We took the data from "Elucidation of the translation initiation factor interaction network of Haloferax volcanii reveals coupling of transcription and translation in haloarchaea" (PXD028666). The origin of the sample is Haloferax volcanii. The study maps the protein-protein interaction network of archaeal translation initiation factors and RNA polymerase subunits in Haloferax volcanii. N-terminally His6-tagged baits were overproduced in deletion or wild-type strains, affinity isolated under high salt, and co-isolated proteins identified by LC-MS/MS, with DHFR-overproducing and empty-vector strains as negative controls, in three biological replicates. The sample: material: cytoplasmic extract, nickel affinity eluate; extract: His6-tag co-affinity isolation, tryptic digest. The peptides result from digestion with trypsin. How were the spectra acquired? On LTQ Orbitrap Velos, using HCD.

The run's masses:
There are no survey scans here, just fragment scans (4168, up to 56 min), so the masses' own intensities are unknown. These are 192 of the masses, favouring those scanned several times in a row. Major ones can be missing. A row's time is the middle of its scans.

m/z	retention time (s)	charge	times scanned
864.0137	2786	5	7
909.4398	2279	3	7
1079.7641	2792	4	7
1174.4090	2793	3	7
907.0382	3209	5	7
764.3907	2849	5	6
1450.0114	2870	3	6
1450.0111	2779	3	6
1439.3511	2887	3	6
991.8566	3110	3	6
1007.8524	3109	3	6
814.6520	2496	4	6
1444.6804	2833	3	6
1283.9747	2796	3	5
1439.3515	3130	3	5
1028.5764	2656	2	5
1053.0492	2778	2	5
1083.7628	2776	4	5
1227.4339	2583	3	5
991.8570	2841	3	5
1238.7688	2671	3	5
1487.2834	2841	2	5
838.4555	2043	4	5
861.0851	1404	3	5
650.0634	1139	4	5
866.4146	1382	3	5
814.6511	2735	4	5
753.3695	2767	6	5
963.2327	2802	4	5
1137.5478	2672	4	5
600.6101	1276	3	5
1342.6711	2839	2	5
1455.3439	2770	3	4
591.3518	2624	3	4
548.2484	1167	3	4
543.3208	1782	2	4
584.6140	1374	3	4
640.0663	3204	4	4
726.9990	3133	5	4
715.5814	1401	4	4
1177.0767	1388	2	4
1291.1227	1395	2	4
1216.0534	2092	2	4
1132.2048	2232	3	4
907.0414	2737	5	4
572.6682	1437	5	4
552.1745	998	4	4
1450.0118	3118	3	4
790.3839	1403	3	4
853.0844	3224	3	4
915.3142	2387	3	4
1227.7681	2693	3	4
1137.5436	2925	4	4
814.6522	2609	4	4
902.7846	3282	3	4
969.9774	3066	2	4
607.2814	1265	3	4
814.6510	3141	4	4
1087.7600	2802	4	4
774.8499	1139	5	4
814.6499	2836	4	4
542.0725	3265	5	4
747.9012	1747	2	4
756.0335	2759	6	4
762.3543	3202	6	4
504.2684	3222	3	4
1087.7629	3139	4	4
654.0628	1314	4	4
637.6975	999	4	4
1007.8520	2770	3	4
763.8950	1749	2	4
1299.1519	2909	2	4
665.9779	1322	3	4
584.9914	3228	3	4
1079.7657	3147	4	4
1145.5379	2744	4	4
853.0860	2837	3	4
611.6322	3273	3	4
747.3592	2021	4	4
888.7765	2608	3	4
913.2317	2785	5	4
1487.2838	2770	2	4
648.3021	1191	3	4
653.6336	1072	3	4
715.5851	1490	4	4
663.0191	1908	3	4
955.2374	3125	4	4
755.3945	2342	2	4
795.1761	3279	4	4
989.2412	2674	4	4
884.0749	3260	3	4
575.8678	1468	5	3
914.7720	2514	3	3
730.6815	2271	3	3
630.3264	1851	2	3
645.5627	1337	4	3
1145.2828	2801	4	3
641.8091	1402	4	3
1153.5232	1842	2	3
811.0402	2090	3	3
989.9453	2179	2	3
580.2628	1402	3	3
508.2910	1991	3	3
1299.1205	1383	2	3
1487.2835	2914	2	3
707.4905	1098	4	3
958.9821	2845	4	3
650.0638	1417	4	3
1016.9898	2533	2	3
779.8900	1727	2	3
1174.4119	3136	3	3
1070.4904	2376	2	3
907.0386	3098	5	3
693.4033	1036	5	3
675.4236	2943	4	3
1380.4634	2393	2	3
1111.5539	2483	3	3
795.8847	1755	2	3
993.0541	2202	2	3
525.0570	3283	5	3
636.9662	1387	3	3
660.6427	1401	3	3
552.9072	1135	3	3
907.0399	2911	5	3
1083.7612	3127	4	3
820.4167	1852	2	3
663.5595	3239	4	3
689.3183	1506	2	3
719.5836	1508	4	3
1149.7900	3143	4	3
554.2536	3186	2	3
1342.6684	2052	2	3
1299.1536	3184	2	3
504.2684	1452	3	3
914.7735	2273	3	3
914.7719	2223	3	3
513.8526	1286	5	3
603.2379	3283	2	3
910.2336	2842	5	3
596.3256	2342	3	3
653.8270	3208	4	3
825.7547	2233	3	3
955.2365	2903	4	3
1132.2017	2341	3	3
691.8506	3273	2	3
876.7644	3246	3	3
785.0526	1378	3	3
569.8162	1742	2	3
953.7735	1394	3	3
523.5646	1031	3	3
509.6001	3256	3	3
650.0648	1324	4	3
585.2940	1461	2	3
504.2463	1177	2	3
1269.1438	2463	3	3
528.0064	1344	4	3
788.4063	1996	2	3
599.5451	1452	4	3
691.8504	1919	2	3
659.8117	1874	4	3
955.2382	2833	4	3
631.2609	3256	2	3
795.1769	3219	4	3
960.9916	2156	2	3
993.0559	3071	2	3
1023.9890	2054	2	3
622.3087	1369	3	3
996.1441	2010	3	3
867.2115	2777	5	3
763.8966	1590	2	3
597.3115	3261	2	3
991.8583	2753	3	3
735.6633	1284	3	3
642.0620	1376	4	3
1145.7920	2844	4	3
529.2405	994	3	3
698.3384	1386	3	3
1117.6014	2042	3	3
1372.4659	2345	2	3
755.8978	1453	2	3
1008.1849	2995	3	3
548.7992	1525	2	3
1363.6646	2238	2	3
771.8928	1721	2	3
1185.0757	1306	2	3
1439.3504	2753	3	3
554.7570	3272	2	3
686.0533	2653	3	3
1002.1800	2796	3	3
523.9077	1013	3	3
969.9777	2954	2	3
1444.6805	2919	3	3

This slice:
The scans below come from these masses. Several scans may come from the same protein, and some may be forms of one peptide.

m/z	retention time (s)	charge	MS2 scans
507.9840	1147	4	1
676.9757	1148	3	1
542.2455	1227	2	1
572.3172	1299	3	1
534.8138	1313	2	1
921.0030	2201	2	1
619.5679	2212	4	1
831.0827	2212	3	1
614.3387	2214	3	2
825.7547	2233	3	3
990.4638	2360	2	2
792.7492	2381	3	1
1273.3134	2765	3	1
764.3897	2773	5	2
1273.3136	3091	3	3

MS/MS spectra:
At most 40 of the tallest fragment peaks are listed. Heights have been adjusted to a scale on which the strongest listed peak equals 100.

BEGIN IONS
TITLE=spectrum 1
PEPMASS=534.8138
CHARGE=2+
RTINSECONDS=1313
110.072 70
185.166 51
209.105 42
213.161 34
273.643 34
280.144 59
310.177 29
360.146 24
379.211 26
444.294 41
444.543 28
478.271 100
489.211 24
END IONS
Proposed peptide: IVAAHVPAYK [fairly high]
Protein: Phosphomevalonate decarboxylase (mvaD, D4GXZ3)
Peak labels: {"478.271": "y4", "110.072": "Imm-H", "185.166": "a2", "209.105": "int AH", "213.161": "b2", "310.177": "y2", "379.211": "int VAAH"}

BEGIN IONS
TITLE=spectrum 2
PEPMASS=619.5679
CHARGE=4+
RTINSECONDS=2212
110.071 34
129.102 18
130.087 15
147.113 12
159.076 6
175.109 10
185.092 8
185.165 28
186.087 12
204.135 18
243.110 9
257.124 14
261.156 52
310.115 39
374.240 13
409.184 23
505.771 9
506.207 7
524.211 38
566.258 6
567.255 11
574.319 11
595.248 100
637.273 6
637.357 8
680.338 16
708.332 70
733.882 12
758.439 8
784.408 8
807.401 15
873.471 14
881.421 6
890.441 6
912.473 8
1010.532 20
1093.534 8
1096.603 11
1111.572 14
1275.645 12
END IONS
Proposed peptide: DGHVDALVTTGANLTHDAIEAIGGK [high]
Protein: Deoxyhypusine synthase (JK351_15705, A0A8T5CR17)
Peak labels: {"595.248": "b6", "708.332": "b7", "261.156": "y3", "310.115": "b3", "524.211": "b5", "110.071": "Imm-H", "409.184": "b4", "1010.532": "y10", "204.135": "y2", "129.102": "y1-H2O", "680.338": "a7", "130.087": "y1-NH3", "807.401": "b8", "1111.572": "y11", "873.471": "y9", "374.240": "y4", "733.882": "y15 2+", "186.087": "int AN", "147.113": "y1", "567.255": "a6", "574.319": "y6", "505.771": "y10 2+", "243.110": "int GAN", "758.439": "y8", "784.408": "y16 2+", "159.076": "int TG", "890.441": "b9-H2O"}

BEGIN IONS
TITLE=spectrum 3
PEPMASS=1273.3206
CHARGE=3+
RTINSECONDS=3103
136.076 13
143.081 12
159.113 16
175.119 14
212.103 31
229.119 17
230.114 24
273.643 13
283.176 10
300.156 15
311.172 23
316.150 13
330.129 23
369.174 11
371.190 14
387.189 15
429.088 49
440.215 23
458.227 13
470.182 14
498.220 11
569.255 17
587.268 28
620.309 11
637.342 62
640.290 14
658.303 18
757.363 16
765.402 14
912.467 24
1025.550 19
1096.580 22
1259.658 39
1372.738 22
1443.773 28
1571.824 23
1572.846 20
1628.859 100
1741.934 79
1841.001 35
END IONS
Proposed peptide: AASVEEAVDIAASLDAETAYVIGGAAIYALFQPHLDR [high]
Protein: Dihydrofolate reductase HdrA (hdrA, P15093)
Peak labels: {"1628.859": "y15", "1741.934": "y16", "637.342": "y5", "1259.658": "y10", "1841.001": "y17", "212.103": "b3-H2O", "1443.773": "y12", "587.268": "b6", "230.114": "b3", "912.467": "y7", "311.172": "b4-H2O", "440.215": "b5-H2O", "330.129": "int EEA", "1571.824": "y14", "1372.738": "y11", "1096.580": "y9", "1025.550": "y8", "658.303": "b7", "569.255": "b6-H2O", "229.119": "int VE", "757.363": "b8", "387.189": "int ASVE", "300.156": "int EAV", "371.190": "int DIAA", "765.402": "y6", "640.290": "b7-H2O", "175.119": "y1", "136.076": "Imm-Y", "458.227": "b5", "316.150": "int SVE", "143.081": "b2", "620.309": "y5-NH3"}

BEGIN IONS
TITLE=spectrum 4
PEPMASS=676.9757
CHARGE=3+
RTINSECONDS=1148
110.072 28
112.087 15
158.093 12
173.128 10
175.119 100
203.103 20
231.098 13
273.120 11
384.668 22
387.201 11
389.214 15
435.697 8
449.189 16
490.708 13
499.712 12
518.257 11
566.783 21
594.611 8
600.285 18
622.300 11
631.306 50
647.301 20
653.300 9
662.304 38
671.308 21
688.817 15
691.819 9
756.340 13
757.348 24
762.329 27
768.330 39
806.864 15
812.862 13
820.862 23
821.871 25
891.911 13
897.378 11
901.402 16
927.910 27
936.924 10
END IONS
Proposed peptide: TEREHDETLRDEEVDR [high]
Protein: Deoxyhypusine synthase (JK351_15705, A0A8T5CR17)
Peak labels: {"175.119": "y1", "631.306": "y10 2+", "768.330": "b6", "110.072": "Imm-H", "762.329": "y6", "927.910": "b15 2+", "821.871": "y13 2+", "757.348": "y12 2+", "820.862": "b13 2+", "384.668": "b6 2+", "671.308": "parent-NH3 3+", "566.783": "y9 2+", "203.103": "a2", "647.301": "y5", "600.285": "y14 3+", "449.189": "b7 2+", "901.402": "y7-NH3", "688.817": "y11 2+", "112.087": "Imm-R-NH3", "389.214": "y3", "812.862": "y13-H2O 2+", "490.708": "b8-H2O 2+", "756.340": "b12 2+", "231.098": "b2", "499.712": "b8 2+", "158.093": "y1-NH3", "897.378": "b7", "518.257": "y4", "387.201": "b3", "622.300": "y10-H2O 2+", "273.120": "y2-NH3", "691.819": "b11 2+", "653.300": "b5"}

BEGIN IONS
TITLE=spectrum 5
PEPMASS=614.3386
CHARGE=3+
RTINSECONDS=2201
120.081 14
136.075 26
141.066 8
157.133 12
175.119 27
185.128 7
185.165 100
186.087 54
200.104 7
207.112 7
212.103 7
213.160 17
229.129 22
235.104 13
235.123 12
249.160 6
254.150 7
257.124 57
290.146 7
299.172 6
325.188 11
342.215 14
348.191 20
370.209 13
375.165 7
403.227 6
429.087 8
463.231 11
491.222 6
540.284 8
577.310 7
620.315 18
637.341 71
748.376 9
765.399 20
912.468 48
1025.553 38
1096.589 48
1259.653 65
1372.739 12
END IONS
Against scan 3, this peptide measures about 1976.95 Da lighter. Shared peaks include scan 3's y1, y5, y6, y7, y8, y9, y10 and y11.
Proposed peptide: VIGGAAIYALFQPHLDR [high]
Protein: Dihydrofolate reductase HdrA (hdrA, P15093)
Peak labels: {"185.165": "a2", "637.341": "y5", "1259.653": "y10", "257.124": "int GGAA", "186.087": "int GGA", "912.468": "y7", "1096.589": "y9", "1025.553": "y8", "175.119": "y1", "136.075": "Imm-Y", "765.399": "y6", "348.191": "int AIY", "620.315": "y5-NH3", "213.160": "b2", "120.081": "Imm-F", "1372.739": "y11", "157.133": "int AI-CO", "463.231": "int PHLD", "748.376": "y6-NH3", "540.284": "y4", "200.104": "int GAA", "185.128": "int AI", "290.146": "y2", "299.172": "int IGGA", "403.227": "y3"}

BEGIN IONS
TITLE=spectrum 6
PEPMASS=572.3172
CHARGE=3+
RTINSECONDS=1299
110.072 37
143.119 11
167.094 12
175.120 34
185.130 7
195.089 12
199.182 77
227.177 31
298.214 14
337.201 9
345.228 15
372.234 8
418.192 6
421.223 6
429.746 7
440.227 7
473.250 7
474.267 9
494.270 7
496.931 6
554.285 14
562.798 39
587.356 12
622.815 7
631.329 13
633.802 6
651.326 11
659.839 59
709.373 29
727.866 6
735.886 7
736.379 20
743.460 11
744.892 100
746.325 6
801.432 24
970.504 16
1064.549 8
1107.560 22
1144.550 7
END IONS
Proposed peptide: IIAVGHHEDRLEVAR [high]
Protein: Zinc-dependent alcohol dehydrogenase family protein (JK351_03085, A0A8T5CX06)
Peak labels: {"744.892": "y13 2+", "199.182": "a2", "659.839": "y11 2+", "562.798": "y9 2+", "110.072": "Imm-H", "175.120": "y1", "227.177": "b2", "709.373": "y12 2+", "801.432": "y14 2+", "1107.560": "y9-NH3", "736.379": "y13-NH3 2+", "970.504": "y8-NH3", "345.228": "y3", "554.285": "y9-NH3 2+", "298.214": "b3", "631.329": "y10 2+", "587.356": "y5", "167.094": "int GH-CO", "195.089": "int GH", "651.326": "y11-NH3 2+", "743.460": "y6", "474.267": "y4", "372.234": "y6 2+", "185.130": "int IA", "622.815": "y10-NH3 2+", "735.886": "y13-H2O 2+", "473.250": "y12 3+", "494.270": "y8 2+", "429.746": "y7 2+", "496.931": "y13 3+"}

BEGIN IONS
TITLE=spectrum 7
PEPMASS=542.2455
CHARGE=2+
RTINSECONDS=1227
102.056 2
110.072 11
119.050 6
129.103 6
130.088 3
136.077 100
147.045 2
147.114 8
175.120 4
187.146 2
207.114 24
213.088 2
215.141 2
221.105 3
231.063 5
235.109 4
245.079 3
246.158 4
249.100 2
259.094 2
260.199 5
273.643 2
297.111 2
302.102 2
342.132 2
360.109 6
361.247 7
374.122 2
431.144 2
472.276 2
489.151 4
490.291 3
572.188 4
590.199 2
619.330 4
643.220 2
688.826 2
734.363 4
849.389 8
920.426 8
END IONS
Proposed peptide: YADDEETLK [high]
Protein: Zinc-dependent alcohol dehydrogenase family protein (JK351_03085, A0A8T5CX06)
Peak labels: {"136.077": "Imm-Y", "207.114": "a2", "849.389": "y7", "920.426": "y8", "147.114": "y1", "361.247": "y3", "360.109": "int DDE", "129.103": "y1-H2O", "260.199": "y2", "231.063": "int DD", "734.363": "y6", "619.330": "y5", "235.109": "b2", "489.151": "int DDEE", "245.079": "int DE", "130.088": "y1-NH3", "490.291": "y4", "259.094": "int EE", "302.102": "int ADD", "374.122": "int DEE", "187.146": "int TL-CO", "472.276": "y4-H2O", "431.144": "int ADDE", "102.056": "Imm-E", "215.141": "int TL"}

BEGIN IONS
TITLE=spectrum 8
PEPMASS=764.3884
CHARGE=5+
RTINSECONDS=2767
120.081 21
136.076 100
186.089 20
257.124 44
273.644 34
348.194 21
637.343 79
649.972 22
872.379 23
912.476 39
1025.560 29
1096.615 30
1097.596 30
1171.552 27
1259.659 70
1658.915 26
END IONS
Same neutral mass as scan 3, at another charge, but 6 min earlier. Shared peaks include scan 3's y5, y7, y8 and y10.
Proposed peptide: AASVEEAVDIAASLDAETAYVIGGAAIYALFQPHLDR [low]
Protein: Dihydrofolate reductase HdrA (hdrA, P15093), if the peptide is right
Peak labels: {"136.076": "Imm-Y", "637.343": "y5", "1259.659": "y10", "257.124": "int GGAA", "912.476": "y7", "1025.560": "y8", "120.081": "Imm-F", "348.194": "int AIY", "186.089": "int GGA"}

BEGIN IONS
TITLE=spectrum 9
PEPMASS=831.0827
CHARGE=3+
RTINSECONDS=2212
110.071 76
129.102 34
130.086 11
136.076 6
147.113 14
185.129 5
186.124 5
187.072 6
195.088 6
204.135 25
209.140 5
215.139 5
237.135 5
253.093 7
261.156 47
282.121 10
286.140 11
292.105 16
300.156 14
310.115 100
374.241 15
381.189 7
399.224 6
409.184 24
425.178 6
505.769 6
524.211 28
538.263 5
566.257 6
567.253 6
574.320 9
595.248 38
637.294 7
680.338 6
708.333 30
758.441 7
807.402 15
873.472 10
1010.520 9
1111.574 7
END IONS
Proposed peptide: no confident match

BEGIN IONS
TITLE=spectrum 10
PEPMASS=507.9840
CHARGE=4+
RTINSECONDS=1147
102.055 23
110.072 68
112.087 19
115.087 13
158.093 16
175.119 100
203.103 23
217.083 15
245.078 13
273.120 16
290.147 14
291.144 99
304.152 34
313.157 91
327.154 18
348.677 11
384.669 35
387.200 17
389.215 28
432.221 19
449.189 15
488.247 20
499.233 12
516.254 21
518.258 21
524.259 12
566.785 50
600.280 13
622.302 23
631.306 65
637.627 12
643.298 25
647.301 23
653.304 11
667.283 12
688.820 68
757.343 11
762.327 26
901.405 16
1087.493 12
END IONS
The same neutral mass as scan 4, in a different charge state and at about the same time. Shared peaks include that scan's y4, y5, y6, y9 2+, y10 2+, y11 2+, y12 2+ and y14 3+.
Proposed peptide: TEREHDETLRDEEVDR [high]
Protein: Deoxyhypusine synthase (JK351_15705, A0A8T5CR17)
Peak labels: {"175.119": "y1", "110.072": "Imm-H", "688.820": "y11 2+", "631.306": "y10 2+", "566.785": "y9 2+", "384.669": "b6 2+", "389.215": "y3", "762.327": "y6", "643.298": "y15 3+", "203.103": "a2", "102.055": "Imm-E", "622.302": "y10-H2O 2+", "647.301": "y5", "518.258": "y4", "112.087": "Imm-R-NH3", "327.154": "b5 2+", "387.200": "b3", "273.120": "y2-NH3", "901.405": "y7-NH3", "158.093": "y1-NH3", "217.083": "int DE-CO", "449.189": "b7 2+", "290.147": "y2", "600.280": "y14 3+", "245.078": "int DE", "757.343": "y12 2+", "653.304": "b5"}

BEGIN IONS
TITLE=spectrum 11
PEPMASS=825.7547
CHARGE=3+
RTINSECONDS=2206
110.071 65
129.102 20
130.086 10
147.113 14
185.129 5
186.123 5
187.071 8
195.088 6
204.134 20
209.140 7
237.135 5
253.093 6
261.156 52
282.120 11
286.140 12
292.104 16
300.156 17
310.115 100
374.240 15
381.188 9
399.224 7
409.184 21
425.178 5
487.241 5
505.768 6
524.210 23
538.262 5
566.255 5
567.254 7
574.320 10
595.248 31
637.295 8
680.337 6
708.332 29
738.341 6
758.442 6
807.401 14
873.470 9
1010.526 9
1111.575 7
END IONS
The same neutral mass as scan 2, at another charge and at about the same time. Shared peaks include that scan's y3, y4, y6, y8, y9, y10, y10 2+ and y11.
Proposed peptide: DGHVDALVTTGANLTHDAIEAIGGK [high]
Protein: Deoxyhypusine synthase (JK351_15705, A0A8T5CR17)
Peak labels: {"310.115": "b3", "110.071": "Imm-H", "261.156": "y3", "595.248": "b6", "708.332": "b7", "524.210": "b5", "409.184": "b4", "204.134": "y2", "129.102": "y1-H2O", "300.156": "int DAL", "292.104": "b3-H2O", "374.240": "y4", "147.113": "y1", "807.401": "b8", "286.140": "int VDA", "282.120": "a3", "130.086": "y1-NH3", "574.320": "y6", "1010.526": "y10", "873.470": "y9", "381.188": "a4", "187.071": "int DA", "399.224": "int VDAL", "567.254": "a6", "209.140": "int HV-CO", "1111.575": "y11", "195.088": "int GH", "758.442": "y8", "680.337": "a7", "253.093": "int HD", "505.768": "y10 2+", "425.178": "int THDA", "237.135": "int HV", "185.129": "int AL", "186.123": "y2-H2O"}

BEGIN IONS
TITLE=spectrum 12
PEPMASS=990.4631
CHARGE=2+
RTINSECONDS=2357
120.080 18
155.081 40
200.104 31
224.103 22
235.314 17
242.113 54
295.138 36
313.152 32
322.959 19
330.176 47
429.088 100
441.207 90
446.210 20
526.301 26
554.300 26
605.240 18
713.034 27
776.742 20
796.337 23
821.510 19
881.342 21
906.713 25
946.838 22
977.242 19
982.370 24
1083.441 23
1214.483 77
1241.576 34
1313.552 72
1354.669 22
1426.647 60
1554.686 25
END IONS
Proposed peptide: NTPQIM(ox)NTNGSYFVYSK [very low]; else NTQPIM(ox)NTNGSYFVYSK [very low]
Peak labels, taking the likeliest candidate: {"441.207": "b4", "1426.647": "y12", "295.138": "b3-H2O", "313.152": "b3", "526.301": "a5", "554.300": "b5", "120.080": "Imm-F"}

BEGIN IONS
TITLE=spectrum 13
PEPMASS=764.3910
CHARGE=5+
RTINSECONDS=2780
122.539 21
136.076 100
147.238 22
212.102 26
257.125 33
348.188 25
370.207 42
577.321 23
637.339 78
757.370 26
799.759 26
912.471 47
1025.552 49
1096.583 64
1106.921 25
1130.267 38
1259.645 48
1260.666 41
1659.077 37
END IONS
Same neutral mass as scan 3, at another charge, but 5 min earlier. Recurring here: that scan's b8, y5, y7, y8, y9 and y10.
Proposed peptide: AASVEEAVDIAASLDAETAYVIGGAAIYALFQPHLDR [low]
Protein: Dihydrofolate reductase HdrA (hdrA, P15093), if the peptide is right
Peak labels: {"136.076": "Imm-Y", "637.339": "y5", "1096.583": "y9", "1025.552": "y8", "1259.645": "y10", "912.471": "y7", "257.125": "int GGAA", "757.370": "b8", "212.102": "b3-H2O", "348.188": "int AIY"}

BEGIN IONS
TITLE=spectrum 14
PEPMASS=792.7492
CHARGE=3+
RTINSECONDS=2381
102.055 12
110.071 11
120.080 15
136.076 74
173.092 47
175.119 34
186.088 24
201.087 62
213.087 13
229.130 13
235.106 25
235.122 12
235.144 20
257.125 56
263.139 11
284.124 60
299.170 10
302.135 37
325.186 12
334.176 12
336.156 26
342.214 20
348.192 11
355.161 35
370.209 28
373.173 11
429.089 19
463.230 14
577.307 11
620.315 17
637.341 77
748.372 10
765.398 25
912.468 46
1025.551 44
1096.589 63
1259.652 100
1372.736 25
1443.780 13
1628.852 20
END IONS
Compared with scan 5, this peptide measures about 535.23 Da heavier. Shared peaks include that scan's y1, y5, y6, y7, y8, y9, y10 and y11.
Proposed peptide: AETAYVIGGAAIYALFQPHLDR [high]
Protein: Dihydrofolate reductase HdrA (hdrA, P15093)
Peak labels: {"1259.652": "y10", "637.341": "y5", "136.076": "Imm-Y", "1096.589": "y9", "201.087": "b2", "284.124": "b3-H2O", "257.125": "int GGAA", "173.092": "a2", "912.468": "y7", "1025.551": "y8", "302.135": "b3", "355.161": "b4-H2O", "175.119": "y1", "336.156": "int TAY", "235.106": "int AY", "765.398": "y6", "1372.736": "y11", "186.088": "int GGA", "1628.852": "y15", "235.144": "int YV-CO", "620.315": "y5-NH3", "120.080": "Imm-F", "463.230": "int PHLD", "1443.780": "y12", "334.176": "int AYV", "102.055": "Imm-E", "110.071": "Imm-H", "263.139": "int YV", "348.192": "int AIY", "373.173": "b4", "299.170": "int IGGA", "748.372": "y6-NH3"}

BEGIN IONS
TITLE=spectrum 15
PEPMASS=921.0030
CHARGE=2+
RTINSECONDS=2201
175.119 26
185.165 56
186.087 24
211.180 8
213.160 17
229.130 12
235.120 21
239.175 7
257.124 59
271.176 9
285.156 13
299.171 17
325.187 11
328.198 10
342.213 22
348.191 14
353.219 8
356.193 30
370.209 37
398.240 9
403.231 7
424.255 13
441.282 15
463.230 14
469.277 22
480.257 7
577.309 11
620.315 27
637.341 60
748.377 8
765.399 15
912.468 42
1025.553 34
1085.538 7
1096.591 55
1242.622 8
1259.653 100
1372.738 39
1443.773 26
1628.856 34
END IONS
Same neutral mass as scan 5, at another charge and at about the same time. Recurring here: that scan's y3, y5, y6, y7, y8, y9, y10 and y11.
Proposed peptide: VIGGAAIYALFQPHLDR [high]
Protein: Dihydrofolate reductase HdrA (hdrA, P15093)
Peak labels: {"1259.653": "y10", "637.341": "y5", "257.124": "int GGAA", "185.165": "a2", "1096.591": "y9", "912.468": "y7", "1372.738": "y11", "1628.856": "y15", "1025.553": "y8", "620.315": "y5-NH3", "1443.773": "y12", "175.119": "y1", "186.087": "int GGA", "469.277": "b6", "235.120": "int PH", "299.171": "int IGGA", "213.160": "b2", "441.282": "a6", "765.399": "y6", "463.230": "int PHLD", "348.191": "int AIY", "398.240": "b5", "748.377": "y6-NH3", "1242.622": "y10-NH3", "403.231": "y3"}

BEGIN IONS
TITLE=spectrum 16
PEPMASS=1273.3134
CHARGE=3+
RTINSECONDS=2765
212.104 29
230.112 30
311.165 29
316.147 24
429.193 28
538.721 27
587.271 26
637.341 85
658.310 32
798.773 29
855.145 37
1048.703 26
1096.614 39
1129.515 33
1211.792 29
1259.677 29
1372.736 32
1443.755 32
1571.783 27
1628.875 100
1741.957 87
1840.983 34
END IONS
The same precursor as scan 3, but 6 min earlier. Recurring here: scan 3's b7, y5, y10, y11, y12, y15, y16 and y17.
Proposed peptide: AASVEEAVDIAASLDAETAYVIGGAAIYALFQPHLDR [fairly high]
Protein: Dihydrofolate reductase HdrA (hdrA, P15093)
Peak labels: {"1628.875": "y15", "1741.957": "y16", "637.341": "y5", "1840.983": "y17", "1372.736": "y11", "1443.755": "y12", "658.310": "b7", "230.112": "b3", "212.104": "b3-H2O", "311.165": "b4-H2O", "1259.677": "y10", "1571.783": "y30-H2O 2+", "587.271": "b6"}

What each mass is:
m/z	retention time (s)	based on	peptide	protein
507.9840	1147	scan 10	TEREHDETLRDEEVDR	Deoxyhypusine synthase (A0A8T5CR17)
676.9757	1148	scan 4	TEREHDETLRDEEVDR	Deoxyhypusine synthase (A0A8T5CR17)
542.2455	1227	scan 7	YADDEETLK	Zinc-dependent alcohol dehydrogenase family protein (A0A8T5CX06)
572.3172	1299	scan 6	IIAVGHHEDRLEVAR	Zinc-dependent alcohol dehydrogenase family protein (A0A8T5CX06)
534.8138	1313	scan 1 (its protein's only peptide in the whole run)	IVAAHVPAYK	mvaD (rests on one peptide)
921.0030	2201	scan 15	VIGGAAIYALFQPHLDR	hdrA
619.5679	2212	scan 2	DGHVDALVTTGANLTHDAIEAIGGK	Deoxyhypusine synthase (A0A8T5CR17)
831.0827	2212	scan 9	unknown	-
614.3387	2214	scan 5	VIGGAAIYALFQPHLDR	hdrA
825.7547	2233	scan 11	DGHVDALVTTGANLTHDAIEAIGGK	Deoxyhypusine synthase (A0A8T5CR17)
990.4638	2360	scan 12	NTPQIM(ox)NTNGSYFVYSK (only a guess)	-
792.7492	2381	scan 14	AETAYVIGGAAIYALFQPHLDR	hdrA
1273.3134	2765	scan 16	AASVEEAVDIAASLDAETAYVIGGAAIYALFQPHLDR	hdrA
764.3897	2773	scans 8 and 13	AASVEEAVDIAASLDAETAYVIGGAAIYALFQPHLDR (uncertain)	hdrA, if the peptide is right
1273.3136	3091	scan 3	AASVEEAVDIAASLDAETAYVIGGAAIYALFQPHLDR	hdrA

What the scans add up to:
- Scans 2, 4, 10 and 11: 2 peptides of Deoxyhypusine synthase (JK351_15705, A0A8T5CR17). These scans cover residues 91-115 and 145-160 of its 359 residues.
- Scans 3, 5, 14, 15 and 16: 3 peptides of Dihydrofolate reductase HdrA (hdrA, P15093). These scans cover residues 79-115 of its 162 residues. Scans 8 and 13 may belong here too.
- Scans 6 and 7: 2 peptides of Zinc-dependent alcohol dehydrogenase family protein (JK351_03085, A0A8T5CX06). These scans cover residues 140-148 and 199-213 of its 349 residues.